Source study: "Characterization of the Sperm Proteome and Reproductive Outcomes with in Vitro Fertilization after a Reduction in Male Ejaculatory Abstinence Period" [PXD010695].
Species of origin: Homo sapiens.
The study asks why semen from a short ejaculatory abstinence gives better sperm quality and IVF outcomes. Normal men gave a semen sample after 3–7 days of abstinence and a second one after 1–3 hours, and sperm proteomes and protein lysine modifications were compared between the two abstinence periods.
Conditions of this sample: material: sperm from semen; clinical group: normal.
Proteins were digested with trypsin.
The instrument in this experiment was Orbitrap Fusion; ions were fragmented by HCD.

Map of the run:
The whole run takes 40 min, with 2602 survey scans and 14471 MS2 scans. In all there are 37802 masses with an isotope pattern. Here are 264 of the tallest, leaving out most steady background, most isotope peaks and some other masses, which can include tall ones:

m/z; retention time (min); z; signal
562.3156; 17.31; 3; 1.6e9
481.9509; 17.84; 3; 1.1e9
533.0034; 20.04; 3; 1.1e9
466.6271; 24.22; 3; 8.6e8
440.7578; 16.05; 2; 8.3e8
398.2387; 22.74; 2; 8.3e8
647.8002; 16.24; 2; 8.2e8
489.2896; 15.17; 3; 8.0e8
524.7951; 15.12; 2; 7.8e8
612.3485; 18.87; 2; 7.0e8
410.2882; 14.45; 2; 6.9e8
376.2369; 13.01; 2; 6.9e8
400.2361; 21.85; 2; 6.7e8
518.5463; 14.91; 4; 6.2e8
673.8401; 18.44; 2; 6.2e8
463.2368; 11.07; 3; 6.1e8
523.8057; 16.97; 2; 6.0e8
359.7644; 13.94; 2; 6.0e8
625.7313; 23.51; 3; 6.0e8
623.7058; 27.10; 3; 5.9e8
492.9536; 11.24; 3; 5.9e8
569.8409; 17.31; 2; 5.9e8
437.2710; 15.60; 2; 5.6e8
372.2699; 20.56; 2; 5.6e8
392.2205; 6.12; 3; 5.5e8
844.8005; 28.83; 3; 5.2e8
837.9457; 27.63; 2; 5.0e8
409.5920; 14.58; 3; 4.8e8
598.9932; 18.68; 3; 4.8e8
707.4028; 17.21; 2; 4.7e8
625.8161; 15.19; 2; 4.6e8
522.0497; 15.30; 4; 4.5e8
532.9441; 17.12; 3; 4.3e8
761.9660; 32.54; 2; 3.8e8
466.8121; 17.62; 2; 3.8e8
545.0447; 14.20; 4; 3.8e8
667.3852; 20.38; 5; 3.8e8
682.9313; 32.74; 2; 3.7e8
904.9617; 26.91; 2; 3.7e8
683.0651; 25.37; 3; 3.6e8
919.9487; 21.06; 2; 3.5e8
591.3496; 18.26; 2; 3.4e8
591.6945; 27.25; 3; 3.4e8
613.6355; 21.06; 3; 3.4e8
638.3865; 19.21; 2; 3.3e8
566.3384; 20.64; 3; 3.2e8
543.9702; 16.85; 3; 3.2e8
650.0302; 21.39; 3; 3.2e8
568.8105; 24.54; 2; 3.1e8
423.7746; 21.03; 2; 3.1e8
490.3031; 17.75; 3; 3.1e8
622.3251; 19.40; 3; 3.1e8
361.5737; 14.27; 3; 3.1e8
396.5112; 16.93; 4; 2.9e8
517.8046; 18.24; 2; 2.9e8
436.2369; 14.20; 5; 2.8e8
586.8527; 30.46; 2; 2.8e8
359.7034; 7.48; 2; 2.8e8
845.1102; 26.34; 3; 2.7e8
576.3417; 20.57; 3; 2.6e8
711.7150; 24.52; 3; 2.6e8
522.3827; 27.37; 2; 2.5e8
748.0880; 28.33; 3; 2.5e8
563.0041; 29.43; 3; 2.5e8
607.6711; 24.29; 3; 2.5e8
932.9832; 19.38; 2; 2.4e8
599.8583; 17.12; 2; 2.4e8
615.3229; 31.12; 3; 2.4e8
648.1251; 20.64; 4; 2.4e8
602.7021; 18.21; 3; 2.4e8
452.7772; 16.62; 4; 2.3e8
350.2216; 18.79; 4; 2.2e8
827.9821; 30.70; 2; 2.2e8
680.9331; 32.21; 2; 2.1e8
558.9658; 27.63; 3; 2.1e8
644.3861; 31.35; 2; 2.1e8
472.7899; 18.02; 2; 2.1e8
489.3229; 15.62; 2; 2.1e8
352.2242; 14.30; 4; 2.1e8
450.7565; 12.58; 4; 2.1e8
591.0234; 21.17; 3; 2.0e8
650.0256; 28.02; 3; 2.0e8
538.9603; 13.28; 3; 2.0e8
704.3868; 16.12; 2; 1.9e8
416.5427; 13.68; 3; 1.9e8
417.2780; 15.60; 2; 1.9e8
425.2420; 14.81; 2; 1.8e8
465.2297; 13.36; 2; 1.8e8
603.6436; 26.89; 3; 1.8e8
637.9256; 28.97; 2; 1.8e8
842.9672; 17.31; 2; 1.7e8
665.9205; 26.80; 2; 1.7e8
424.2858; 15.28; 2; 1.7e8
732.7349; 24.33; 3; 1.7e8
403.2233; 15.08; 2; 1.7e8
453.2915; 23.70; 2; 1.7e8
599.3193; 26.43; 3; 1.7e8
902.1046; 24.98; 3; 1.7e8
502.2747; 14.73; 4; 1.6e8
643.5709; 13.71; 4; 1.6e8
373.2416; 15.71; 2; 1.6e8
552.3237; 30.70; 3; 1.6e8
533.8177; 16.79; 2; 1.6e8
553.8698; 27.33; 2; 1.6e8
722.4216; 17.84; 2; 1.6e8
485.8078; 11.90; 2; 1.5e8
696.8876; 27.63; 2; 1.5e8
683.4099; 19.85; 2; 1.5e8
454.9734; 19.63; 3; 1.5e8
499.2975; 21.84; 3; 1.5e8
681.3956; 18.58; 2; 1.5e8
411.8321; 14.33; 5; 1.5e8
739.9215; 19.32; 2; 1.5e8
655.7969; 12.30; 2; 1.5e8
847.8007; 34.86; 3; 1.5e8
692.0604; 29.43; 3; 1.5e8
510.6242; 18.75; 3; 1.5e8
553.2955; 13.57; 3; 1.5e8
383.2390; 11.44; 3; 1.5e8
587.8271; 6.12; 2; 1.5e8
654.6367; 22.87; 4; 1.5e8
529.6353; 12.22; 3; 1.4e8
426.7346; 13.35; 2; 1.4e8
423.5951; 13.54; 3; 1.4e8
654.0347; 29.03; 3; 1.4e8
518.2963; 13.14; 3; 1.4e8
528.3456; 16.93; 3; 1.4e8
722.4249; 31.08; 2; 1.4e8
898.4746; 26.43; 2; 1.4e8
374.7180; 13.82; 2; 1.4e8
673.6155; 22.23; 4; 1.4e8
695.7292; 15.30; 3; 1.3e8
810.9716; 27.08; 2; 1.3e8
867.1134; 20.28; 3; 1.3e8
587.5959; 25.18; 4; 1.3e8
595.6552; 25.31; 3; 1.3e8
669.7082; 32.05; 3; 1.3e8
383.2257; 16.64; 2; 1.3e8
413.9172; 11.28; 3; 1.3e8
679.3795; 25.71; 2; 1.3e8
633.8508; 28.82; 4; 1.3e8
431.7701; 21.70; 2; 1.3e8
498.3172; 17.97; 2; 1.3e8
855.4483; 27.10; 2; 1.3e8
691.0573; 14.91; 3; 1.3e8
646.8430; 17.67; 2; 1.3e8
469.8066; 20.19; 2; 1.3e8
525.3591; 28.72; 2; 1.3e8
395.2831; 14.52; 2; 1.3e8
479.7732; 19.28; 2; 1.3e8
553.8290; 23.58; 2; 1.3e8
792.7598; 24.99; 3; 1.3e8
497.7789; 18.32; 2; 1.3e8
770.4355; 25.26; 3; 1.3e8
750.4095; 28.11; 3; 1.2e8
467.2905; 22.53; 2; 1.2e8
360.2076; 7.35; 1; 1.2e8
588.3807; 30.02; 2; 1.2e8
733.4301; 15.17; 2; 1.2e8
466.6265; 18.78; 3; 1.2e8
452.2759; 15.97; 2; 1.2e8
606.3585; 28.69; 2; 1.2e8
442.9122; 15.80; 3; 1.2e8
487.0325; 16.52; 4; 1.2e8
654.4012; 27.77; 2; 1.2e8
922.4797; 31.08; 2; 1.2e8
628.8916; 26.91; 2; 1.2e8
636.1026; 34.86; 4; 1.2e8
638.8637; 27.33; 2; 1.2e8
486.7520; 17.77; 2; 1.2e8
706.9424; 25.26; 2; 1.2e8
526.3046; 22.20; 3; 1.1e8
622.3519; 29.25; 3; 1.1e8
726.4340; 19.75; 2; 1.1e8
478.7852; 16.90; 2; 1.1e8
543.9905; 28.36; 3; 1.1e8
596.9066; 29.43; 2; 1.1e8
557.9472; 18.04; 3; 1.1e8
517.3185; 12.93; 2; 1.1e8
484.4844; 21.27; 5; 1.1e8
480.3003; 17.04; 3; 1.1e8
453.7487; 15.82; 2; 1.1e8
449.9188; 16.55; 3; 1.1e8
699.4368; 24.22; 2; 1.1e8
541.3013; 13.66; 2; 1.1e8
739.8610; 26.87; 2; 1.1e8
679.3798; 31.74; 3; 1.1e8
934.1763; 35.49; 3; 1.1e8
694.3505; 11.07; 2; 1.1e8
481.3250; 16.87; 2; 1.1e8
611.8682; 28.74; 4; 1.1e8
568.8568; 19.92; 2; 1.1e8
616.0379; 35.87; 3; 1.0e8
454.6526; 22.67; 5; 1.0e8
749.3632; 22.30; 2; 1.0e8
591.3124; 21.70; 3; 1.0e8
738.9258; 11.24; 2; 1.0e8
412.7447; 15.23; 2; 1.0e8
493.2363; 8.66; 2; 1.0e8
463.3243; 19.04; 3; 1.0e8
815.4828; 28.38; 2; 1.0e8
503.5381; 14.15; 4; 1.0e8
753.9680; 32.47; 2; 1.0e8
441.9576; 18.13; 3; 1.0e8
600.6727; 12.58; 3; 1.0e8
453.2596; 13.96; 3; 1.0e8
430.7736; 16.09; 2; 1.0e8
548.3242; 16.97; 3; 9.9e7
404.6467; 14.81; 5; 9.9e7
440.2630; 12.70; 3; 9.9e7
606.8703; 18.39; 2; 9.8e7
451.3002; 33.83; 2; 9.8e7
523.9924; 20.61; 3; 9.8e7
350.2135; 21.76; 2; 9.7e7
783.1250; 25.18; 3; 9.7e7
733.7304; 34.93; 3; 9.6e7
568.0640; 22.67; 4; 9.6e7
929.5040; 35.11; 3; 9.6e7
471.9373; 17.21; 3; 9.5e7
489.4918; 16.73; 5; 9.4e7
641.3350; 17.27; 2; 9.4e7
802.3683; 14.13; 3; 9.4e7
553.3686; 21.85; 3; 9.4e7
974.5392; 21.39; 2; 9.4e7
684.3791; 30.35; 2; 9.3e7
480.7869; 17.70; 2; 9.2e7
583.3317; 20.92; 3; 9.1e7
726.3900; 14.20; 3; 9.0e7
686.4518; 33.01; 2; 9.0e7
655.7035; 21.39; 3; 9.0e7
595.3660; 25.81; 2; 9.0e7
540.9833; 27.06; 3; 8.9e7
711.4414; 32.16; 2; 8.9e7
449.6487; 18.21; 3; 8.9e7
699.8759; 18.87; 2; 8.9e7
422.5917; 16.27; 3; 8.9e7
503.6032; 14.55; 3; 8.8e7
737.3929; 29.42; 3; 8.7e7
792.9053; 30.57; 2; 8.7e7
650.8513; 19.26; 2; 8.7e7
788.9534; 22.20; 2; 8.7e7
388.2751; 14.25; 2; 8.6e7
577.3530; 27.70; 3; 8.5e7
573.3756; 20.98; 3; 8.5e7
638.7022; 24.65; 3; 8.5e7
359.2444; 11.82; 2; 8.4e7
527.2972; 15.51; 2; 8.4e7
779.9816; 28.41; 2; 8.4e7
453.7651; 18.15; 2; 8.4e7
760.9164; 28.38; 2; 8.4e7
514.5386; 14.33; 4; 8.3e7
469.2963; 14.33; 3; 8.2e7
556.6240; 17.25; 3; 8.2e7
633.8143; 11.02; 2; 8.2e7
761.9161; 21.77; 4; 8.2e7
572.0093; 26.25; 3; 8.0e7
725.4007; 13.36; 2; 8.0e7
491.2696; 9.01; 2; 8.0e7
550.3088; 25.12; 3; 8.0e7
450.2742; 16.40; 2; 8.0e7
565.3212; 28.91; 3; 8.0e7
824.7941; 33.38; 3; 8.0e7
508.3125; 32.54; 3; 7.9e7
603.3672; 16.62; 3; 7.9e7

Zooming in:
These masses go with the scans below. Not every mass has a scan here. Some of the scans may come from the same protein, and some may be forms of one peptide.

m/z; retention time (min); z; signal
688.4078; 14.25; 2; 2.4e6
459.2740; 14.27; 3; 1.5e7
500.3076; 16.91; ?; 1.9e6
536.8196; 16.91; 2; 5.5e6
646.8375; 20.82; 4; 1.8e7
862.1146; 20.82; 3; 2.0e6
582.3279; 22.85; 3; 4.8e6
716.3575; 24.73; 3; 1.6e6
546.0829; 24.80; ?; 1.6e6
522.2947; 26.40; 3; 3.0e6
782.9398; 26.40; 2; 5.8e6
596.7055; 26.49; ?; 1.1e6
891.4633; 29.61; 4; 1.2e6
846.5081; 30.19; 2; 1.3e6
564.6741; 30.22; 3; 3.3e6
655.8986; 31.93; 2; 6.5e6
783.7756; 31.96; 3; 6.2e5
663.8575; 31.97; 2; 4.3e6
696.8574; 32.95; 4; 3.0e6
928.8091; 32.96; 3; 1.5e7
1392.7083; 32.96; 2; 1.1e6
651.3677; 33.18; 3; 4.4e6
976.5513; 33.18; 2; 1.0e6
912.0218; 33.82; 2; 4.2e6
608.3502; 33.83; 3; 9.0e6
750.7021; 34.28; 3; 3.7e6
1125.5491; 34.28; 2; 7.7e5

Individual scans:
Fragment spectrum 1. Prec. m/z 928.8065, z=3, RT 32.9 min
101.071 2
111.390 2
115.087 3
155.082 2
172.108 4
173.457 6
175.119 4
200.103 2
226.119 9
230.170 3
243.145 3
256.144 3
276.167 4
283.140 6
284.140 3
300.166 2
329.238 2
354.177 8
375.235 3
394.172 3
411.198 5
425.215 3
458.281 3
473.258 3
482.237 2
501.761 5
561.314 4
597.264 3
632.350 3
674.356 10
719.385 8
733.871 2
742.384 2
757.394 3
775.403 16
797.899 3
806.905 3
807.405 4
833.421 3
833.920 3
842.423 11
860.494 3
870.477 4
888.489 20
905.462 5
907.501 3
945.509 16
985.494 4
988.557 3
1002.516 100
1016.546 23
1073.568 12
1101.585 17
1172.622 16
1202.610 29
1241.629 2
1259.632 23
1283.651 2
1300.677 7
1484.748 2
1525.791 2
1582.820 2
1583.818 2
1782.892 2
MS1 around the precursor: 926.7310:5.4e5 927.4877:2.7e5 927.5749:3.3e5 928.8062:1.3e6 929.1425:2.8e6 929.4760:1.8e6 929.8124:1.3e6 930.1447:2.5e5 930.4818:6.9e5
Interpreted peaks: 175.119 (y1); 276.167 (y2); 375.235 (y3); 561.314 (y4); 632.350 (y5); 719.385 (y6); 905.462 (y7); 1002.516 (y8); 501.761 (y8++); 1101.585 (y9); 1172.622 (y10); 1300.677 (y11); 1525.791 (y13); 1582.820 (y14); 329.238 (b1); 458.281 (b2); 674.356 (b4); 775.403 (b5); 888.489 (b6); 945.509 (b7); 1016.546 (b8); 1073.568 (b9); 1202.610 (b10); 1259.632 (b11); 1484.748 (b13); 1782.892 (b16); 985.494 (y8-NH3); 1283.651 (y11-NH3); 757.394 (b5-H2O); 870.477 (b6-H2O); 1241.629 (b11-H2O); 860.494 (a6); 988.557 (a8); 155.082 (internal GP); 172.108 (internal QA-CO); 200.103 (internal QA); 226.119 (internal PQ); 256.144 (internal PW-CO); 283.140 (internal GPQ); 284.140 (internal PW); 354.177 (internal PQQ); 411.198 (internal GPQQ); 425.215 (internal PQQA); 101.071 (immonium Q); 230.170 (intact tag); 1583.818 (y14 isotope)
Potential peptides:
1. [TMT6plex]-VETDTIGAGEGPQQAVPWSAWVTR (99%)

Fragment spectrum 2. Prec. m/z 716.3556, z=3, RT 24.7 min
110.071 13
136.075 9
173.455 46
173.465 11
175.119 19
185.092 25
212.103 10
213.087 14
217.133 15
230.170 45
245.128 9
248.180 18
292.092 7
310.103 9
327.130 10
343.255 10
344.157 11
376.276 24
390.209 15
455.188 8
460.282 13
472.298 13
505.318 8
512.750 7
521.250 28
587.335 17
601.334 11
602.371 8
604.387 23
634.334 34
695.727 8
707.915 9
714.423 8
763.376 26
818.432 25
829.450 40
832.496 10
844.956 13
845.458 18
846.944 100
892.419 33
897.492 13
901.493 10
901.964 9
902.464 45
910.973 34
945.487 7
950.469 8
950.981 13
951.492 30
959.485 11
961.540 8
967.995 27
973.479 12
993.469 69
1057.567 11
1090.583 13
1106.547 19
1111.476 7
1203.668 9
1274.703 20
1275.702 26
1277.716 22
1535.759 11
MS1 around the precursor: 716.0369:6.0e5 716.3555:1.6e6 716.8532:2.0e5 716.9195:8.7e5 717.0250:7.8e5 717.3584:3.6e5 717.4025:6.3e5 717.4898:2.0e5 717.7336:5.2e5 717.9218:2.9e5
Interpreted peaks: 175.119 (y1); 390.209 (y4); 521.250 (y5); 634.334 (y6); 763.376 (y7); 892.419 (y8); 993.469 (y9); 1106.547 (y10); 818.432 (y13++); 846.944 (y14++); 910.973 (y15++); 967.995 (y16++); 213.087 (b2); 327.130 (b3); 455.188 (b4); 901.964 (y15-H2O++); 902.464 (y15-NH3++); 959.485 (y16-NH3++); 310.103 (b3-NH3); 512.750 (b8-NH3++); 185.092 (a2); 212.103 (internal PN); 587.335 (internal GGK[TMT6plex]D); 230.170 (intact tag)
Potential peptides:
1. DPNQGGK[TMT6plex]DITEEIMSGAR (99%)

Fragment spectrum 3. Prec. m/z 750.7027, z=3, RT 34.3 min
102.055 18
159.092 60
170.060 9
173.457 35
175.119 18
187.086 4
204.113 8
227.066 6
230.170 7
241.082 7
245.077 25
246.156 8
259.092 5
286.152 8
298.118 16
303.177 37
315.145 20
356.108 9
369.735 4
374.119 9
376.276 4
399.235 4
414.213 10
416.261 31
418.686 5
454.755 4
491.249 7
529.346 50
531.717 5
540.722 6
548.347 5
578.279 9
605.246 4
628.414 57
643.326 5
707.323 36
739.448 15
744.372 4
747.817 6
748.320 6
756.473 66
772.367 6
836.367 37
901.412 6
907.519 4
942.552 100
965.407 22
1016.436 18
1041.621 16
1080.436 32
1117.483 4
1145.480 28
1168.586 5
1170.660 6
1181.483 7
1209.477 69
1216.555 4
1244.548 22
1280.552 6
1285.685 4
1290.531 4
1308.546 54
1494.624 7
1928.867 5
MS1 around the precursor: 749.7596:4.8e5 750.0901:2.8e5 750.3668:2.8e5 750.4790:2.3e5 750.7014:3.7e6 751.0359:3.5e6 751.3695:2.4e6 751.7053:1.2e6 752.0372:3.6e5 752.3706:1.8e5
Interpreted peaks: 175.119 (y1); 246.156 (y2); 303.177 (y3); 416.261 (y4); 529.346 (y5); 628.414 (y6); 756.473 (y7); 942.552 (y8); 1041.621 (y9); 1170.660 (y10); 1285.685 (y11); 491.249 (b2); 578.279 (b3); 707.323 (b4); 836.367 (b5); 965.407 (b6); 1080.436 (b7); 1209.477 (b8); 1308.546 (b9); 1494.624 (b10); 286.152 (y3-NH3); 399.235 (y4-NH3); 739.448 (y7-NH3); 643.326 (b4-CH4SO); 772.367 (b5-CH4SO); 901.412 (b6-CH4SO); 1016.436 (b7-CH4SO); 1145.480 (b8-CH4SO); 1244.548 (b9-CH4SO); 1290.531 (b9-H2O); 1181.483 (a8); 1280.552 (a9); 227.066 (internal ED-H2O); 241.082 (internal EE-H2O); 245.077 (internal ED); 259.092 (internal EE); 315.145 (internal WQ); 356.108 (internal EED-H2O); 374.119 (internal EED); 414.213 (internal VWQ); 102.055 (immonium E); 159.092 (immonium W); 230.170 (intact tag)
Potential peptides:
1. [TMT6plex]-M[Oxidation]NSEEEDEVWQVIIGAR (99%)

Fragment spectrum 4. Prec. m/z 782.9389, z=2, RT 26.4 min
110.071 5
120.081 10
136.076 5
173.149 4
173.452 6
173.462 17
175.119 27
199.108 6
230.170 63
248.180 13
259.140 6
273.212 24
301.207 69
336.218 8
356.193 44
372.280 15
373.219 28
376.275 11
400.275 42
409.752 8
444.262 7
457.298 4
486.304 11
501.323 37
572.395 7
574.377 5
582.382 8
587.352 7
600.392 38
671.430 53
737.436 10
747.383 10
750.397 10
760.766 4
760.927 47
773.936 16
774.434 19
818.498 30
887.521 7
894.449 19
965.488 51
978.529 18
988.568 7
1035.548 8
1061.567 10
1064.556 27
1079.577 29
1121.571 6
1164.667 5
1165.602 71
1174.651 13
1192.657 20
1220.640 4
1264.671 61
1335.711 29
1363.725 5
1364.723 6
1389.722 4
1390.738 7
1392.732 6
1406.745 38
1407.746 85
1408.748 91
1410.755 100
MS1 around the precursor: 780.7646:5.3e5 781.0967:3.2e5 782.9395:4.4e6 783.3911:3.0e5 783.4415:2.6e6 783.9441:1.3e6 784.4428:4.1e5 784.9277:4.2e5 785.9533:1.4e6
Interpreted peaks: 175.119 (y1); 373.219 (y3); 486.304 (y4); 587.352 (y5); 747.383 (y6); 894.449 (y7); 965.488 (y8); 1064.556 (y9); 1165.602 (y10); 1264.671 (y11); 301.207 (b1); 400.275 (b2); 501.323 (b3); 600.392 (b4); 671.430 (b5); 818.498 (b6); 978.529 (b7); 1079.577 (b8); 1192.657 (b9); 259.140 (y2-NH3); 356.193 (y3-NH3); 582.382 (b4-H2O); 1061.567 (b8-H2O); 1174.651 (b9-H2O); 273.212 (a1); 372.280 (a2); 572.395 (a4); 1164.667 (a9); 773.936 (p-H2O++); 774.434 (p-NH3++); 199.108 (internal PT); 120.081 (immonium F); 230.170 (intact tag)
Potential peptides:
1. [TMT6plex]-AVTVAFC[Carbamidomethyl]TLPTR (99%)

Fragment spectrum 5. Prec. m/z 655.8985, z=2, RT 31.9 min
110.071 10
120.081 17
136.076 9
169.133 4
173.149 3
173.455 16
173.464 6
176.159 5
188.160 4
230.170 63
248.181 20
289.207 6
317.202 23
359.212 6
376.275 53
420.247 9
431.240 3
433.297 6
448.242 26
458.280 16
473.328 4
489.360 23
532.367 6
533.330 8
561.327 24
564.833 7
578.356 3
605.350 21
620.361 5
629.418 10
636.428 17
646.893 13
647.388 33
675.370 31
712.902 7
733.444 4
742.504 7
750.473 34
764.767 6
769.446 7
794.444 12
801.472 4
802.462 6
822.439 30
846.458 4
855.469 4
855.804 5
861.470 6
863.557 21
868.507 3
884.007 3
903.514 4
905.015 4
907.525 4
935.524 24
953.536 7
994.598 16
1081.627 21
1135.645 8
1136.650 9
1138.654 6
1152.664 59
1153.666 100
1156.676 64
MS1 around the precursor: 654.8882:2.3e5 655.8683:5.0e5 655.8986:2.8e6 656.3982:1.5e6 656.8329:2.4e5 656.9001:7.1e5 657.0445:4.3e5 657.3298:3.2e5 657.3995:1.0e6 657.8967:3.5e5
Interpreted peaks: 376.275 (y1); 489.360 (y2); 636.428 (y3); 750.473 (y4); 863.557 (y5); 994.598 (y6); 317.202 (b1); 448.242 (b2); 561.327 (b3); 675.370 (b4); 822.439 (b5); 935.524 (b6); 733.444 (y4-NH3); 289.207 (a1); 420.247 (a2); 533.330 (a3); 794.444 (a5); 907.525 (a6); 646.893 (p-H2O++); 647.388 (p-NH3++); 120.081 (immonium F); 230.170 (intact tag)
Potential peptides:
1. [TMT6plex]-SMLNFLK[TMT6plex] (99%)

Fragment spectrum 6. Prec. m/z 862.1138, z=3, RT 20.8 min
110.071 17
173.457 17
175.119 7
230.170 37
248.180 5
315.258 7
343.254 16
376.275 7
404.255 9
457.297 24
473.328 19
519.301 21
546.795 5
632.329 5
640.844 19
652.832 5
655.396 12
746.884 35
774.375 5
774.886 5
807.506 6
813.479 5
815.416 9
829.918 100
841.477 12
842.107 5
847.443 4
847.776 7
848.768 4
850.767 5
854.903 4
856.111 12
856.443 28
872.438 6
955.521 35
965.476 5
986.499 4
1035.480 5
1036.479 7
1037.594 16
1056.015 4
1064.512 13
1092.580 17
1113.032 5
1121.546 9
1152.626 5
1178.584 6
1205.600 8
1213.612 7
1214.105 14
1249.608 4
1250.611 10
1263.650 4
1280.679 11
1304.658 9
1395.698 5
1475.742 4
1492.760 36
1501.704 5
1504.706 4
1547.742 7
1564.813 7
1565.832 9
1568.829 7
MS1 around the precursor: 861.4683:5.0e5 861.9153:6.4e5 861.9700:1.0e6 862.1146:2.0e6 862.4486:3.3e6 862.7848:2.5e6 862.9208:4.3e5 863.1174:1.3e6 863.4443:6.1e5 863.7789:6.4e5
Interpreted peaks: 175.119 (y1); 807.506 (y5); 404.255 (y5++); 1037.594 (y7); 519.301 (y7++); 1152.626 (y8); 1280.679 (y9); 640.844 (y9++); 1395.698 (y10); 1492.760 (y11); 746.884 (y11++); 815.416 (y12++); 872.438 (y13++); 965.476 (y14++); 1121.546 (y17++); 343.254 (b1); 457.297 (b2); 655.396 (b4); 841.477 (b5); 955.521 (b6); 1092.580 (b7); 546.795 (b7++); 1304.658 (b9); 652.832 (b9++); 1547.742 (b11); 774.375 (b11++); 1263.650 (y9-NH3); 632.329 (y9-NH3++); 1475.742 (y11-NH3); 1056.015 (y16-NH3++); 1113.032 (y17-NH3++); 315.258 (a1); 813.479 (a5); 856.111 (p-H2O+++); 856.443 (p-NH3+++); 110.071 (immonium H); 230.170 (intact tag)
Potential peptides:
1. [TMT6plex]-LNPTWNHPDQDTEAGFK[TMT6plex]R (99%)

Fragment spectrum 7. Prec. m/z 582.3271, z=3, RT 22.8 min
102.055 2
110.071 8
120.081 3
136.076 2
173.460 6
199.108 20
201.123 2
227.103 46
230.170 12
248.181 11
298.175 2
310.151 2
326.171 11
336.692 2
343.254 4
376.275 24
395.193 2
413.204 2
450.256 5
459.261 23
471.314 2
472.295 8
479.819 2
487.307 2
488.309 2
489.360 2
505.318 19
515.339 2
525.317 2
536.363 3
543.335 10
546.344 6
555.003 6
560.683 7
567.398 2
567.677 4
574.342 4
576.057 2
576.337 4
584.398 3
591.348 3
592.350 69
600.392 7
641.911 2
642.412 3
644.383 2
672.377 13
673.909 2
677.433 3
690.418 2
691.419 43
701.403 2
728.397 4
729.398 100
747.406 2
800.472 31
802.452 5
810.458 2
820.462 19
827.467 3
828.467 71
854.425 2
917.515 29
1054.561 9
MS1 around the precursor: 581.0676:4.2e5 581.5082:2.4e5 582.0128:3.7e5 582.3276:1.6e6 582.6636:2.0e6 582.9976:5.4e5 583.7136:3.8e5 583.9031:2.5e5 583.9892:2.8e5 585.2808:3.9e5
Interpreted peaks: 376.275 (y1); 505.318 (y2); 592.350 (y3); 691.419 (y4); 820.462 (y5); 917.515 (y6); 459.261 (y6++); 343.254 (b1); 472.295 (b2); 543.335 (b3); 672.377 (b4); 729.398 (b5); 828.467 (b6); 1054.561 (b8); 487.307 (y2-H2O); 574.342 (y3-H2O); 802.452 (y5-H2O); 450.256 (y6-H2O++); 810.458 (b6-H2O); 515.339 (a3); 644.383 (a4); 701.403 (a5); 800.472 (a6); 199.108 (internal PE-CO); 227.103 (internal PE); 326.171 (internal VPE); 413.204 (internal PEVS); 102.055 (immonium E); 230.170 (intact tag)
Potential peptides:
1. [TMT6plex]-LEAEGVPEVSEK[TMT6plex] (99%)

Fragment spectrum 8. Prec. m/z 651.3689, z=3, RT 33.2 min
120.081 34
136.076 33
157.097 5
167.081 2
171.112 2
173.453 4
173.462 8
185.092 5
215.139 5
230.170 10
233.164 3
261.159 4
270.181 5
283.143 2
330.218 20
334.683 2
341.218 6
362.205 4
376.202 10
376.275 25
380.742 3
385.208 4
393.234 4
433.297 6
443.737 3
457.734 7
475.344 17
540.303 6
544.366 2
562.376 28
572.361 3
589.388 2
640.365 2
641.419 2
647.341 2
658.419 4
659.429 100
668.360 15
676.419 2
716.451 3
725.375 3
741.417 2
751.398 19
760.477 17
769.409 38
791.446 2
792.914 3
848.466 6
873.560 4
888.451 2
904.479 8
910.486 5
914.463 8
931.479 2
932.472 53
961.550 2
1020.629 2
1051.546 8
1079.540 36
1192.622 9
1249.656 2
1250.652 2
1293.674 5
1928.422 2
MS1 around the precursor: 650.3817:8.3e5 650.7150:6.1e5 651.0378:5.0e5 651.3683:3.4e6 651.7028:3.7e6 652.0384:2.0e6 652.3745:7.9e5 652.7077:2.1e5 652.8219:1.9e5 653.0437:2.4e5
Interpreted peaks: 376.275 (y1); 475.344 (y2); 562.376 (y3); 659.429 (y4); 330.218 (y4++); 760.477 (y5); 380.742 (y5++); 873.560 (y6); 1020.629 (y7); 393.234 (b1); 540.303 (b2); 668.360 (b3); 769.409 (b4); 932.472 (b5); 1079.540 (b6); 1192.622 (b7); 1293.674 (b8); 544.366 (y3-H2O); 641.419 (y4-H2O); 751.398 (b4-H2O); 914.463 (b5-H2O); 640.365 (a3); 741.417 (a4); 904.479 (a5); 1051.546 (a6); 157.097 (internal PS-CO); 167.081 (internal PS-H2O); 185.092 (internal PS); 215.139 (internal LT); 233.164 (internal FL-CO); 261.159 (internal FL); 362.205 (internal FLT); 385.208 (internal TPSV); 120.081 (immonium F); 136.076 (immonium Y); 230.170 (intact tag)
Potential peptides:
1. [TMT6plex]-YFQTYFLTPSVK[TMT6plex] (99%)

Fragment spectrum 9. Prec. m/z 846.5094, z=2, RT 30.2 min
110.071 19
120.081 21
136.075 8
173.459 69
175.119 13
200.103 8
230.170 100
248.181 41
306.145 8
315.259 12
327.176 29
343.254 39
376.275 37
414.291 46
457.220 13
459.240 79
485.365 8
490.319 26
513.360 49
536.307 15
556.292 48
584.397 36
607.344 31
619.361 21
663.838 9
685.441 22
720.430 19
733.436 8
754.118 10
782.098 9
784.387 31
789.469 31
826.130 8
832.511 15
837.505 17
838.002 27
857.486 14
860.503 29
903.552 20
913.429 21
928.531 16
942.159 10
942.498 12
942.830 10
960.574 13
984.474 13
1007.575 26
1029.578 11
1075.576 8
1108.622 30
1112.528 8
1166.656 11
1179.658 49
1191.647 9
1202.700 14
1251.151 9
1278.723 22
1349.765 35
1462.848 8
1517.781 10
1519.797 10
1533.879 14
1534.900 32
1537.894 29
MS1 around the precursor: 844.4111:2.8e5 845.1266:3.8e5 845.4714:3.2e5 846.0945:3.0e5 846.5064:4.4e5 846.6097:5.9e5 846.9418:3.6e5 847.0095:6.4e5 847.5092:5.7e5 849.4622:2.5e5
Interpreted peaks: 376.275 (y1); 490.319 (y2); 619.361 (y3); 789.469 (y5); 860.503 (y6); 1007.575 (y7); 1108.622 (y8); 1179.658 (y9); 1278.723 (y10); 1349.765 (y11); 343.254 (b1); 414.291 (b2); 513.360 (b3); 584.397 (b4); 685.441 (b5); 832.511 (b6); 903.552 (b7); 960.574 (b8); 1202.700 (b10); 315.259 (a1); 485.365 (a3); 837.505 (p-H2O++); 838.002 (p-NH3++); 120.081 (immonium F); 230.170 (intact tag)
Potential peptides:
1. [TMT6plex]-LAVATFAGIENK[TMT6plex] (99%)

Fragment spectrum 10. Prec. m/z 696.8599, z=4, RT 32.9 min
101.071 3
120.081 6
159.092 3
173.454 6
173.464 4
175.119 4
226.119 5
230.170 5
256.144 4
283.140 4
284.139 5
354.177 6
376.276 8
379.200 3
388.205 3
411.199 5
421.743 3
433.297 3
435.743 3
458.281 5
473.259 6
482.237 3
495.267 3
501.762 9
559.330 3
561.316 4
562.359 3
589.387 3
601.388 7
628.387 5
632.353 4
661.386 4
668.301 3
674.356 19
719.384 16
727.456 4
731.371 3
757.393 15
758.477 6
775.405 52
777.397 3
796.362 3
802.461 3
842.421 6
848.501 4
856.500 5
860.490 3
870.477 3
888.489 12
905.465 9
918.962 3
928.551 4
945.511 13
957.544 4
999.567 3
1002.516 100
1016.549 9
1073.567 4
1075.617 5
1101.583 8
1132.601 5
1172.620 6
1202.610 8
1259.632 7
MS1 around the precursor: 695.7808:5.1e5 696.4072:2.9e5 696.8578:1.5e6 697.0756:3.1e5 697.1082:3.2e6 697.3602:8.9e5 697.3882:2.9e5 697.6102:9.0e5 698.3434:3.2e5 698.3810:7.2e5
Same neutral mass as scan 1, at another charge and at about the same time. The peaks in common include scan 1's y4, y5, y6, y7, y8, y8++, y9 and y10.
Interpreted peaks: 175.119 (y1); 561.316 (y4); 632.353 (y5); 719.384 (y6); 905.465 (y7); 1002.516 (y8); 501.762 (y8++); 1101.583 (y9); 1172.620 (y10); 458.281 (b2); 559.330 (b3); 674.356 (b4); 775.405 (b5); 888.489 (b6); 945.511 (b7); 1016.549 (b8); 1073.567 (b9); 1202.610 (b10); 1259.632 (b11); 757.393 (b5-H2O); 870.477 (b6-H2O); 860.490 (a6); 226.119 (internal PQ); 256.144 (internal PW-CO); 283.140 (internal GPQ); 284.139 (internal PW); 354.177 (internal PQQ); 411.199 (internal GPQQ); 101.071 (immonium Q); 159.092 (immonium W); 230.170 (intact tag)
Potential peptides:
1. [TMT6plex]-VETDTIGAGEGPQQAVPWSAWVTR (99%)
Probably co-isolated: [TMT6plex]-LDGLVETPTGYIESLPR [z=3] - 628.387 (b4); 727.456 (b5); 856.500 (b6); 957.544 (b7); 1132.601 (y10)

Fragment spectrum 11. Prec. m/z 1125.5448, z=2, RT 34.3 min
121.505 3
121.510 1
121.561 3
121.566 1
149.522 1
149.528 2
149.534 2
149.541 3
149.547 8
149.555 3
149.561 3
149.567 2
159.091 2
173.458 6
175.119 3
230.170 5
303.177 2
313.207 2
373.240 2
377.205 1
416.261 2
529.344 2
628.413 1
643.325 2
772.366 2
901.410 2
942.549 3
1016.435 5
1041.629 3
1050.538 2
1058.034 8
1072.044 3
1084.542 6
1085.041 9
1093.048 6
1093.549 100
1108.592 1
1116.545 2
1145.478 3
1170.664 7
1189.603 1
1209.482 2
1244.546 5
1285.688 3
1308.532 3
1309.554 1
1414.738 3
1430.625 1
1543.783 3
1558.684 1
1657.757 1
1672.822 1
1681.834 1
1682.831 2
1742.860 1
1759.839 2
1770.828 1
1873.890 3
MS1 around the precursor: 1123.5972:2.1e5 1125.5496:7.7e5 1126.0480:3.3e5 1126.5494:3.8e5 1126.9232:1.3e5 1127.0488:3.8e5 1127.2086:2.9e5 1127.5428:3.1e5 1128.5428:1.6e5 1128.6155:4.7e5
Same neutral mass as scan 3, at another charge and at about the same time. The peaks in common include scan 3's y3, y4, y5, y6, y8, y9, y10 and y11.
Interpreted peaks: 175.119 (y1); 303.177 (y3); 416.261 (y4); 529.344 (y5); 628.413 (y6); 942.549 (y8); 1041.629 (y9); 1170.664 (y10); 1285.688 (y11); 1414.738 (y12); 1543.783 (y13); 1672.822 (y14); 1759.839 (y15); 1873.890 (y16); 377.205 (b1); 1209.482 (b8); 1308.532 (b9); 643.325 (b4-CH4SO); 772.366 (b5-CH4SO); 901.410 (b6-CH4SO); 1016.435 (b7-CH4SO); 1145.478 (b8-CH4SO); 1244.546 (b9-CH4SO); 1430.625 (b10-CH4SO); 1558.684 (b11-CH4SO); 1657.757 (b12-CH4SO); 1770.828 (b13-CH4SO); 1093.549 (p-CH4SO++); 1116.545 (p-H2O++); 159.091 (immonium W); 230.170 (intact tag)
Potential peptides:
1. [TMT6plex]-M[Oxidation]NSEEEDEVWQVIIGAR (99%)

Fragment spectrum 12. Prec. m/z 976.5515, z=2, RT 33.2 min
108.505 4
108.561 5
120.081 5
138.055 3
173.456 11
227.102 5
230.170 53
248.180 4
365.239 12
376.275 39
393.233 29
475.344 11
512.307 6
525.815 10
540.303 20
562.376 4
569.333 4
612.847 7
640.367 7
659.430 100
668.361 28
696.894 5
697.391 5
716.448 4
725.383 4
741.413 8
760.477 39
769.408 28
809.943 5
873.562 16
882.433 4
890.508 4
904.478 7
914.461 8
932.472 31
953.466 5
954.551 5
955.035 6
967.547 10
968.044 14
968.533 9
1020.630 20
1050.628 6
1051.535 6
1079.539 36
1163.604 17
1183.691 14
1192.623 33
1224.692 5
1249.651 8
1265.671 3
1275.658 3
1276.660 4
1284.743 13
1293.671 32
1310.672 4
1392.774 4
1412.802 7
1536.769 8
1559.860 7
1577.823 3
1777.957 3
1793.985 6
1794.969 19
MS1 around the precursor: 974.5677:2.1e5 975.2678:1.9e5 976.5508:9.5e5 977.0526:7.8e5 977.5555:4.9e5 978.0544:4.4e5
The same neutral mass as scan 8, at another charge and at about the same time. Shared peaks include scan 8's b8, y1, y2, y3, y4, y5, y6 and y7.
Interpreted peaks: 376.275 (y1); 475.344 (y2); 562.376 (y3); 659.430 (y4); 760.477 (y5); 873.562 (y6); 1020.630 (y7); 1183.691 (y8); 1284.743 (y9); 1412.802 (y10); 1559.860 (y11); 393.233 (b1); 540.303 (b2); 668.361 (b3); 769.408 (b4); 932.472 (b5); 1079.539 (b6); 1192.623 (b7); 1293.671 (b8); 914.461 (b5-H2O); 1275.658 (b8-H2O); 365.239 (a1); 512.307 (a2); 640.367 (a3); 741.413 (a4); 904.478 (a5); 1265.671 (a8); 967.547 (p-H2O++); 968.044 (p-NH3++); 120.081 (immonium F); 230.170 (intact tag); 1276.660 (b8-H2O isotope)
Potential peptides:
1. [TMT6plex]-YFQTYFLTPSVK[TMT6plex] (99%)

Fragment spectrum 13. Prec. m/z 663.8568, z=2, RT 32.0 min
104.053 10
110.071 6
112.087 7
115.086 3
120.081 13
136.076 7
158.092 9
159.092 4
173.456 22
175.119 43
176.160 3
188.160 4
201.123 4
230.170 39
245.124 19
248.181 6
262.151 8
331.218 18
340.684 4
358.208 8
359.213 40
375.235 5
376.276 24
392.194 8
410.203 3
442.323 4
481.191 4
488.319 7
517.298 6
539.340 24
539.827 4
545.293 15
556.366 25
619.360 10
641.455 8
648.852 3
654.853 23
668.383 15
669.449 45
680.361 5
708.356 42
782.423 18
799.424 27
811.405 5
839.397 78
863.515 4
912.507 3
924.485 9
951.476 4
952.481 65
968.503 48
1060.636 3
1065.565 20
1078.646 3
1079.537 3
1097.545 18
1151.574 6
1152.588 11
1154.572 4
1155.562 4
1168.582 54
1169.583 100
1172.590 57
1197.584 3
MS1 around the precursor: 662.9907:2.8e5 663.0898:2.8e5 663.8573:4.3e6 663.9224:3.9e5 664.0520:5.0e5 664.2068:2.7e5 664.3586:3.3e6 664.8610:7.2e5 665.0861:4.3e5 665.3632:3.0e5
Interpreted peaks: 175.119 (y1); 262.151 (y2); 375.235 (y3); 488.319 (y4); 619.360 (y5); 782.423 (y6); 968.503 (y7); 359.213 (b1); 545.293 (b2); 708.356 (b3); 839.397 (b4); 952.481 (b5); 1065.565 (b6); 1152.588 (b7); 158.092 (y1-NH3); 245.124 (y2-NH3); 358.208 (y3-NH3); 951.476 (y7-NH3); 331.218 (a1); 517.298 (a2); 680.361 (a3); 811.405 (a4); 924.485 (a5); 654.853 (p-H2O++); 201.123 (internal IS); 481.191 (internal WYM); 104.053 (immonium M); 112.087 (immonium R-NH3); 136.076 (immonium Y); 159.092 (immonium W); 230.170 (intact tag)
Potential peptides:
1. [TMT6plex]-EWYMIISR (99%)

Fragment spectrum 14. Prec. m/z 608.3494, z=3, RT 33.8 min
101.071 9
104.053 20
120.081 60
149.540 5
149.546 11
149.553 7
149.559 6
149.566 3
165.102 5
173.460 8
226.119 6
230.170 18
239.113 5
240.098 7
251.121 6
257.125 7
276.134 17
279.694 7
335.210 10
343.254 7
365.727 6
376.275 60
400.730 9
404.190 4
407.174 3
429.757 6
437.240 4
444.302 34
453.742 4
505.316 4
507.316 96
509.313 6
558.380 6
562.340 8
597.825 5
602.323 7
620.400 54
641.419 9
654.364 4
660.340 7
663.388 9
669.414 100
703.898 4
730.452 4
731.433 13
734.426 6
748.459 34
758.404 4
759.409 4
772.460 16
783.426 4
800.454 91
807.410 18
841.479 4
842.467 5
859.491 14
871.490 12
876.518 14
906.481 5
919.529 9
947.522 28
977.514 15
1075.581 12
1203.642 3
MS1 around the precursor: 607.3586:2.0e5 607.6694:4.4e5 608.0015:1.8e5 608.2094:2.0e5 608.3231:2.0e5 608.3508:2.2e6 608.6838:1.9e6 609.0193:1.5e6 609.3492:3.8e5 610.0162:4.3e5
Interpreted peaks: 376.275 (y1); 507.316 (y2); 620.400 (y3); 748.459 (y4); 876.518 (y5); 343.254 (b1); 444.302 (b2); 669.414 (b4); 800.454 (b5); 947.522 (b6); 1075.581 (b7); 1203.642 (b8); 730.452 (y4-H2O); 731.433 (y4-NH3); 859.491 (y5-NH3); 783.426 (b5-NH3); 641.419 (a4); 772.460 (a5); 919.529 (a6); 226.119 (internal PQ); 257.125 (internal QQ); 276.134 (internal FQ); 407.174 (internal QMF); 101.071 (immonium Q); 104.053 (immonium M); 120.081 (immonium F); 230.170 (intact tag)
Potential peptides:
1. [TMT6plex]-LTPQMFQQLMK[TMT6plex] (99%)

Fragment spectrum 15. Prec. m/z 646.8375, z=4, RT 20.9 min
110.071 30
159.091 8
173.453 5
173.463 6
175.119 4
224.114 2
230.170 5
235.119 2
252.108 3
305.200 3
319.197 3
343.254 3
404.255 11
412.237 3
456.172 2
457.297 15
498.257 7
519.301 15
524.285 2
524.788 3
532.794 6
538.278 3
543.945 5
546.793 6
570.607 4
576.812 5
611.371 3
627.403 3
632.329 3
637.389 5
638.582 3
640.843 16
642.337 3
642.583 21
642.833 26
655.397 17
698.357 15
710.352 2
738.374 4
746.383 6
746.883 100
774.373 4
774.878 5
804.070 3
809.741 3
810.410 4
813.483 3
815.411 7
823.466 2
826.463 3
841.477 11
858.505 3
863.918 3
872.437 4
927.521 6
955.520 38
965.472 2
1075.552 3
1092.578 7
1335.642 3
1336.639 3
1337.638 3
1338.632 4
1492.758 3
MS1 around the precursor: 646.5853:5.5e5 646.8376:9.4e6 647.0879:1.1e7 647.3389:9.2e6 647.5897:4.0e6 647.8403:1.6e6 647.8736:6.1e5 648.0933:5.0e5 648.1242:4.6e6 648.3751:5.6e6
Same neutral mass as scan 6, at another charge and at about the same time. Recurring here: that scan's y5++, y7++, y9++, y11, y11++, y12++, y13++ and y14++.
Interpreted peaks: 175.119 (y1); 404.255 (y5++); 519.301 (y7++); 576.812 (y8++); 640.843 (y9++); 698.357 (y10++); 1492.758 (y11); 746.883 (y11++); 498.257 (y11+++); 815.411 (y12++); 543.945 (y12+++); 872.437 (y13++); 965.472 (y14++); 343.254 (b1); 457.297 (b2); 655.397 (b4); 841.477 (b5); 955.520 (b6); 1092.578 (b7); 546.793 (b7++); 774.373 (b11++); 804.070 (b17+++); 632.329 (y9-NH3++); 738.374 (y11-NH3++); 863.918 (y13-NH3++); 637.389 (b4-H2O); 823.466 (b5-H2O); 1075.552 (b7-NH3); 538.278 (b7-NH3++); 627.403 (a4); 813.483 (a5); 927.521 (a6); 642.337 (p-H2O++++); 642.583 (p-NH3++++); 224.114 (internal NH-CO); 235.119 (internal HP); 252.108 (internal NH); 456.172 (internal PDQD); 110.071 (immonium H); 159.091 (immonium W); 230.170 (intact tag); 642.833 (p-NH3++++ isotope); 774.878 (b11++ isotope)
Potential peptides:
1. [TMT6plex]-LNPTWNHPDQDTEAGFK[TMT6plex]R (99%)

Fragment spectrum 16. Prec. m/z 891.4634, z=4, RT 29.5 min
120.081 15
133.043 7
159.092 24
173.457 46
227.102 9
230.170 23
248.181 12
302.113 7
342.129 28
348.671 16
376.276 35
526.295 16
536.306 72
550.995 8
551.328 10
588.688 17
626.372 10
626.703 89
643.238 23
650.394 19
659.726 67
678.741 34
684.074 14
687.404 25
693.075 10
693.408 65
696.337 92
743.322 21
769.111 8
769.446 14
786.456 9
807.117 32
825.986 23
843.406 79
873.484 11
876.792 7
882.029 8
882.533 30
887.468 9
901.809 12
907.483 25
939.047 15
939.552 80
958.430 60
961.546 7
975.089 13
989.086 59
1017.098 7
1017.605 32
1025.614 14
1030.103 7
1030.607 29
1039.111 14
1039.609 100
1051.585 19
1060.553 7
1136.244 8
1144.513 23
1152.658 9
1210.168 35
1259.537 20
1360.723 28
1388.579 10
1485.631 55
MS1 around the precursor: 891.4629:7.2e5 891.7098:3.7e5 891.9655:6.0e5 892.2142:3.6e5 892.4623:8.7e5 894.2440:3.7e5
Interpreted peaks: 376.276 (y1); 536.306 (y2); 696.337 (y3); 348.671 (y3++); 843.406 (y4); 958.430 (y5); 1144.513 (y6); 1259.537 (y7); 1388.579 (y8); 1485.631 (y9); 743.322 (y9++); 1051.585 (b5); 526.295 (b5++); 769.446 (b7++); 825.986 (b8++); 550.995 (b8+++); 882.533 (b9++); 588.688 (b9+++); 939.552 (b10++); 626.703 (b10+++); 989.086 (b11++); 659.726 (b11+++); 1039.609 (b12++); 693.408 (b12+++); 1152.658 (b14++); 1210.168 (b15++); 807.117 (b15+++); 1360.723 (b17++); 907.483 (b17+++); 1030.607 (b12-H2O++); 227.102 (internal PE); 302.113 (internal DW); 342.129 (internal PED); 643.238 (internal PEDWD); 120.081 (immonium F); 133.043 (immonium C(cam)); 159.092 (immonium W); 230.170 (intact tag); 551.328 (b8+++ isotope)
Potential peptides:
1. [TMT6plex]-EK[TMT6plex]GYDK[TMT6plex]ELLNVTPEDWDFC[Carbamidomethyl]C[Carbamidomethyl]K[TMT6plex] (90%)
2. [TMT6plex]-K[TMT6plex]EGYDK[TMT6plex]ELLNVTPEDWDFC[Carbamidomethyl]C[Carbamidomethyl]K[TMT6plex] (10%)
The peaks leave doubt about the order of one residue pair.

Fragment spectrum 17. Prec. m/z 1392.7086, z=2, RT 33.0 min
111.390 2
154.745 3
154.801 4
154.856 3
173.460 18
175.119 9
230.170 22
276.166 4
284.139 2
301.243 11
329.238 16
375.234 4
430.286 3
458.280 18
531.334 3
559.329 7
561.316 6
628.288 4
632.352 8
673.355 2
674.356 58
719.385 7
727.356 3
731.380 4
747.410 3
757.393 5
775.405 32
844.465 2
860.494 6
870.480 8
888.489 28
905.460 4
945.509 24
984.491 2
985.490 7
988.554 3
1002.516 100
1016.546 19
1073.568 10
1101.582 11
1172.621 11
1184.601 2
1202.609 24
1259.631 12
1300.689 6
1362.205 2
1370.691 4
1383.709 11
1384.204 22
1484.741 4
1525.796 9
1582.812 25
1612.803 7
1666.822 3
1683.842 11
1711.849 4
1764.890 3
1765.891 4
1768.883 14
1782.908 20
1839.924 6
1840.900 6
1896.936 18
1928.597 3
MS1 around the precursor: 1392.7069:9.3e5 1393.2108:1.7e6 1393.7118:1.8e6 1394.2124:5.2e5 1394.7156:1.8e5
The same neutral mass as scan 1, at another charge and at about the same time. The peaks in common include that scan's y6, y7, y8, y9, y10, y11, y13 and y14.
Interpreted peaks: 175.119 (y1); 276.166 (y2); 375.234 (y3); 561.316 (y4); 632.352 (y5); 719.385 (y6); 905.460 (y7); 1002.516 (y8); 1101.582 (y9); 1172.621 (y10); 1300.689 (y11); 1525.796 (y13); 1582.812 (y14); 1711.849 (y15); 1768.883 (y16); 1839.924 (y17); 1896.936 (y18); 329.238 (b1); 458.280 (b2); 559.329 (b3); 674.356 (b4); 775.405 (b5); 888.489 (b6); 945.509 (b7); 1016.546 (b8); 1073.568 (b9); 1202.609 (b10); 1259.631 (b11); 1484.741 (b13); 1612.803 (b14); 1683.842 (b15); 1782.908 (b16); 985.490 (y8-NH3); 757.393 (b5-H2O); 870.480 (b6-H2O); 1184.601 (b10-H2O); 1666.822 (b15-NH3); 1764.890 (b16-H2O); 1765.891 (b16-NH3); 301.243 (a1); 430.286 (a2); 531.334 (a3); 747.410 (a5); 860.494 (a6); 988.554 (a8); 1383.709 (p-H2O++); 1384.204 (p-NH3++); 284.139 (internal PW); 628.288 (internal PWSAW); 727.356 (internal PWSAWV); 230.170 (intact tag)
Potential peptides:
1. [TMT6plex]-VETDTIGAGEGPQQAVPWSAWVTR (99%)

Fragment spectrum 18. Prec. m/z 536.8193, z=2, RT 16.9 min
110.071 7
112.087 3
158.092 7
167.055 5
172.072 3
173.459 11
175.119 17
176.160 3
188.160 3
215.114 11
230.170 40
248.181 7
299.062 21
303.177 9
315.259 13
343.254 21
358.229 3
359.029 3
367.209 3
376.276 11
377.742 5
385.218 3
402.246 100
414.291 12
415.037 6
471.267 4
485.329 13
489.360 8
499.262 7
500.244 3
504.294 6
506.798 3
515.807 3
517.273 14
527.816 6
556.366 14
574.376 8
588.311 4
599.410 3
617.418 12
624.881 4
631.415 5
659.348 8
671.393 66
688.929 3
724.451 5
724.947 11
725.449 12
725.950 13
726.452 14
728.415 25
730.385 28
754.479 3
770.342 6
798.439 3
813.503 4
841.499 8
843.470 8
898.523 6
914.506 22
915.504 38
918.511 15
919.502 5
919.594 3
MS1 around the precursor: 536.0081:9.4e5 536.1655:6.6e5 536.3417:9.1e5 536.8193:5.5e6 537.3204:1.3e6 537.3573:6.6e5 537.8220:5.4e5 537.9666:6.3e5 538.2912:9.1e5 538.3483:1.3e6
Interpreted peaks: 175.119 (y1); 402.246 (y4); 517.273 (y5); 588.311 (y6); 659.348 (y7); 730.385 (y8); 343.254 (b1); 414.291 (b2); 485.329 (b3); 556.366 (b4); 671.393 (b5); 728.415 (b6); 841.499 (b7); 898.523 (b8); 158.092 (y1-NH3); 215.114 (y2-NH3); 385.218 (y4-NH3); 500.244 (y5-NH3); 315.259 (a1); 813.503 (a7); 527.816 (p-H2O++); 112.087 (immonium R-NH3); 230.170 (intact tag)
Potential peptides:
1. [TMT6plex]-IAAAN[Deamidated]GIGR (99%)

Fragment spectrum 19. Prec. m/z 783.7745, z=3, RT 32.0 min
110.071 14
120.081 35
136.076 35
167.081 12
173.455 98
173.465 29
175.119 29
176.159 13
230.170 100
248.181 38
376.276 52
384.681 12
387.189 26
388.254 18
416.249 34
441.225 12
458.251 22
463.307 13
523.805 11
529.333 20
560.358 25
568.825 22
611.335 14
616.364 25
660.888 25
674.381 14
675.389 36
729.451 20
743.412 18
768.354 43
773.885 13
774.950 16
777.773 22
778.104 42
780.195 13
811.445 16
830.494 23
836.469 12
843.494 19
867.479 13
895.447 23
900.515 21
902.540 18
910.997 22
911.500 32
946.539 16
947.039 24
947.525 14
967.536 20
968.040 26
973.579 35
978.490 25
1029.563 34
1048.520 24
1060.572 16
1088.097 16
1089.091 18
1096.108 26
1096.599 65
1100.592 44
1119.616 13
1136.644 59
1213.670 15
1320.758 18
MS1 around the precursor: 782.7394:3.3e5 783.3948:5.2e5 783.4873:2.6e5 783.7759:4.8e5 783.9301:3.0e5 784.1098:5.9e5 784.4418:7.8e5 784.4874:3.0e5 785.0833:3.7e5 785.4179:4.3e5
Interpreted peaks: 175.119 (y1); 458.251 (y3); 902.540 (y5); 973.579 (y6); 1136.644 (y7); 568.825 (y7++); 1320.758 (y9); 660.888 (y9++); 867.479 (y13++); 910.997 (y14++); 967.536 (y15++); 416.249 (b1); 529.333 (b2); 616.364 (b3); 729.451 (b4); 843.494 (b5); 900.515 (b6); 1029.563 (b7); 1100.592 (b8); 1213.670 (b9); 946.539 (b13++); 1088.097 (b15++); 441.225 (y3-NH3); 1119.616 (y7-NH3); 388.254 (a1); 777.773 (p-H2O+++); 778.104 (p-NH3+++); 136.076 (immonium Y); 230.170 (intact tag); 911.500 (y14++ isotope); 947.039 (b13++ isotope); 968.040 (y15++ isotope)
Potential peptides:
1. [TMT6plex]-WLSINGEAIYASK[TMT6plex]PWR (99%)

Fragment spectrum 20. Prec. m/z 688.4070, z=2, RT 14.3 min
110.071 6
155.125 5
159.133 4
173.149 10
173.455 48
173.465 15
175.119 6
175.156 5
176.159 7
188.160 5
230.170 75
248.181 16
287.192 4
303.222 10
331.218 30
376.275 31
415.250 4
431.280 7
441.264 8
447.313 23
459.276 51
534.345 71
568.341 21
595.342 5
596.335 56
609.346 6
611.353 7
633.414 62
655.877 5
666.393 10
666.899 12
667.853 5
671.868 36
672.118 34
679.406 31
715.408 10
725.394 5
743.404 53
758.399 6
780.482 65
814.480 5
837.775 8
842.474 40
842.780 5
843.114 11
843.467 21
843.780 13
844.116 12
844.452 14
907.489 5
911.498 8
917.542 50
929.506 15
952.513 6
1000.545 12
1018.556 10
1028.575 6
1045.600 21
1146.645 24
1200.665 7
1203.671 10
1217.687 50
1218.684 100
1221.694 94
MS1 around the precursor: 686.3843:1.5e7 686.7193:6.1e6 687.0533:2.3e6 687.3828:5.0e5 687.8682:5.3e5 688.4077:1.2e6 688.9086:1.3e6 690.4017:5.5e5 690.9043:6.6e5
Interpreted peaks: 376.275 (y1); 447.313 (y2); 534.345 (y3); 633.414 (y4); 780.482 (y5); 917.542 (y6); 1045.600 (y7); 331.218 (b1); 459.276 (b2); 596.335 (b3); 743.404 (b4); 842.474 (b5); 929.506 (b6); 1000.545 (b7); 1028.575 (y7-NH3); 441.264 (b2-H2O); 725.394 (b4-H2O); 911.498 (b6-H2O); 303.222 (a1); 431.280 (a2); 568.341 (a3); 715.408 (a4); 814.480 (a5); 679.406 (p-H2O++); 110.071 (immonium H); 230.170 (intact tag)
Potential peptides:
1. [TMT6plex]-TQHFVSAK[TMT6plex] (99%)

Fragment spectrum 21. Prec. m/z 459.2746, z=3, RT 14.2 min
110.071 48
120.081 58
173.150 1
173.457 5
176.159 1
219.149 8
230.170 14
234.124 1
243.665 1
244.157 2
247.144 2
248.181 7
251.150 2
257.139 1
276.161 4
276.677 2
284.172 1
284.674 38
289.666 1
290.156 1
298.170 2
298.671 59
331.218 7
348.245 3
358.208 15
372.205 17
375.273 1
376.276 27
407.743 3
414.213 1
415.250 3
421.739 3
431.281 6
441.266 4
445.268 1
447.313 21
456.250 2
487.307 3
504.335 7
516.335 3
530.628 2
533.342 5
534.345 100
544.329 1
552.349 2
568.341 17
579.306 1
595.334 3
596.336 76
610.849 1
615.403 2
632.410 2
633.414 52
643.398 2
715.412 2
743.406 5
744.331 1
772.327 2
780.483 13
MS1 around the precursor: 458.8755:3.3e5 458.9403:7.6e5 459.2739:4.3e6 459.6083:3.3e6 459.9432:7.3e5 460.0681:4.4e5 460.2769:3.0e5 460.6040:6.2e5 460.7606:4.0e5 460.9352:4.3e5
The same neutral mass as scan 20, in a different charge state and at about the same time. Shared peaks include that scan's b1, b3, b4, y1, y2, y3, y4 and y5.
Interpreted peaks: 376.276 (y1); 447.313 (y2); 534.345 (y3); 633.414 (y4); 780.483 (y5); 331.218 (b1); 596.336 (b3); 298.671 (b3++); 743.406 (b4); 372.205 (b4++); 421.739 (b5++); 516.335 (y3-H2O); 615.403 (y4-H2O); 441.266 (b2-H2O); 579.306 (b3-NH3); 289.666 (b3-H2O++); 290.156 (b3-NH3++); 456.250 (b6-H2O++); 431.281 (a2); 568.341 (a3); 715.412 (a4); 219.149 (internal FV-CO); 247.144 (internal FV); 110.071 (immonium H); 120.081 (immonium F); 230.170 (intact tag)
Potential peptides:
1. [TMT6plex]-TQHFVSAK[TMT6plex] (99%)

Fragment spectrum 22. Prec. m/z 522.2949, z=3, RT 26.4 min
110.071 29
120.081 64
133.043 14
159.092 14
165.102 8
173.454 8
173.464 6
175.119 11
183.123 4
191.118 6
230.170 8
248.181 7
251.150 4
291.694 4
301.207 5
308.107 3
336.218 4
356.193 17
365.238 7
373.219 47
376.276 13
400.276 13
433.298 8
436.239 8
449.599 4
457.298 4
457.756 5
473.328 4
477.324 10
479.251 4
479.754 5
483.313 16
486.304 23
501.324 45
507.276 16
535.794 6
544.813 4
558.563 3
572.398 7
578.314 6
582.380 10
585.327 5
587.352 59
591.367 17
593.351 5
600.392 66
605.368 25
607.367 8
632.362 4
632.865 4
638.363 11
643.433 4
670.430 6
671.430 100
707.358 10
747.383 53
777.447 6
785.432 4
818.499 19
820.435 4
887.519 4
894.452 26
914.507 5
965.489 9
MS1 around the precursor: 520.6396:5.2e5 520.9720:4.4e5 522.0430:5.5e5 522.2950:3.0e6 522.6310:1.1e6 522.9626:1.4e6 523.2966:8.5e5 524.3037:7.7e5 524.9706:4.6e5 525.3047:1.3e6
The same neutral mass as scan 4, in a different charge state and at about the same time. Shared peaks include that scan's b6, y1, y3, y4, y5, y6, y7 and y8.
Interpreted peaks: 175.119 (y1); 373.219 (y3); 486.304 (y4); 587.352 (y5); 747.383 (y6); 894.452 (y7); 965.489 (y8); 301.207 (b1); 400.276 (b2); 501.324 (b3); 600.392 (b4); 671.430 (b5); 818.499 (b6); 356.193 (y3-NH3); 483.313 (b3-H2O); 582.380 (b4-H2O); 473.328 (a3); 572.398 (a4); 643.433 (a5); 308.107 (internal FC[Carbamidomethyl]); 120.081 (immonium F); 133.043 (immonium C(cam)); 230.170 (intact tag)
Potential peptides:
1. [TMT6plex]-AVTVAFC[Carbamidomethyl]TLPTR (99%)

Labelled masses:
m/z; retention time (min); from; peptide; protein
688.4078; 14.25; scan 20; [TMT6plex]-TQHFVSAK[TMT6plex]; FUCA1
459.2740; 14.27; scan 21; [TMT6plex]-TQHFVSAK[TMT6plex]; FUCA1
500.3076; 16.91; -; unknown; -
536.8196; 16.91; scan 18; [TMT6plex]-IAAAN[Deamidated]GIGR; PGM1
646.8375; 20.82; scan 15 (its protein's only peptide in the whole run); [TMT6plex]-LNPTWNHPDQDTEAGFK[TMT6plex]R; MYG1 (rests on one peptide)
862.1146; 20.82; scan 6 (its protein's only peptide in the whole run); [TMT6plex]-LNPTWNHPDQDTEAGFK[TMT6plex]R; MYG1 (rests on one peptide)
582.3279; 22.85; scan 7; [TMT6plex]-LEAEGVPEVSEK[TMT6plex]; GLRX3
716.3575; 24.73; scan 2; DPNQGGK[TMT6plex]DITEEIMSGAR; EIF4G1
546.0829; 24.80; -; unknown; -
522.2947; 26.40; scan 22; [TMT6plex]-AVTVAFC[Carbamidomethyl]TLPTR; CPTP
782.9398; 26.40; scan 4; [TMT6plex]-AVTVAFC[Carbamidomethyl]TLPTR; CPTP
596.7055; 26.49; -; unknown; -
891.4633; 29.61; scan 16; [TMT6plex]-EK[TMT6plex]GYDK[TMT6plex]ELLNVTPEDWDFC[Carbamidomethyl]C[Carbamidomethyl]K[TMT6plex]; NT5DC1
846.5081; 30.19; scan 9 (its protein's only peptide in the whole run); [TMT6plex]-LAVATFAGIENK[TMT6plex]; SLC25A13 (rests on one peptide)
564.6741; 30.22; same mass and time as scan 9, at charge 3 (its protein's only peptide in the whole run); [TMT6plex]-LAVATFAGIENK[TMT6plex]; SLC25A13 (rests on one peptide)
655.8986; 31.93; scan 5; [TMT6plex]-SMLNFLK[TMT6plex]; HUWE1
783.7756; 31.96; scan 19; [TMT6plex]-WLSINGEAIYASK[TMT6plex]PWR; FUCA1
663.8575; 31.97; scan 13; [TMT6plex]-EWYMIISR; HUWE1
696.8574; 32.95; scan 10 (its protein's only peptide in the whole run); [TMT6plex]-VETDTIGAGEGPQQAVPWSAWVTR; TMEM239 (rests on one peptide)
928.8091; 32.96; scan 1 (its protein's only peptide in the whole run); [TMT6plex]-VETDTIGAGEGPQQAVPWSAWVTR; TMEM239 (rests on one peptide)
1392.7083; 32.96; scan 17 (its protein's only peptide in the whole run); [TMT6plex]-VETDTIGAGEGPQQAVPWSAWVTR; TMEM239 (rests on one peptide)
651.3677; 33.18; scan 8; [TMT6plex]-YFQTYFLTPSVK[TMT6plex]; GNL1
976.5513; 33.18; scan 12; [TMT6plex]-YFQTYFLTPSVK[TMT6plex]; GNL1
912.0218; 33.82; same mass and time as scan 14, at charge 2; [TMT6plex]-LTPQMFQQLMK[TMT6plex]; EIF4G1
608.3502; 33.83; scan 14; [TMT6plex]-LTPQMFQQLMK[TMT6plex]; EIF4G1
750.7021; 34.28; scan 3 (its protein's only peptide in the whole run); [TMT6plex]-M[Oxidation]NSEEEDEVWQVIIGAR; DIABLO (rests on one peptide)
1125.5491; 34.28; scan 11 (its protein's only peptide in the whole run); [TMT6plex]-M[Oxidation]NSEEEDEVWQVIIGAR; DIABLO (rests on one peptide)

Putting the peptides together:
- Scans 2 and 14: 2 peptides of Eukaryotic translation initiation factor 4 gamma 1 (EIF4G1, Q04637). These scans cover residues 184-201 and 771-781 of its 1599 residues.
- Scans 5 and 13: 2 peptides of E3 ubiquitin-protein ligase HUWE1 (HUWE1, Q7Z6Z7). These scans cover residues 510-516 and 4064-4071 of its 4374 residues.
- Scans 19, 20 and 21: 2 peptides of Tissue alpha-L-fucosidase (FUCA1, P04066). These scans cover residues 203-210 and 361-376 of its 466 residues.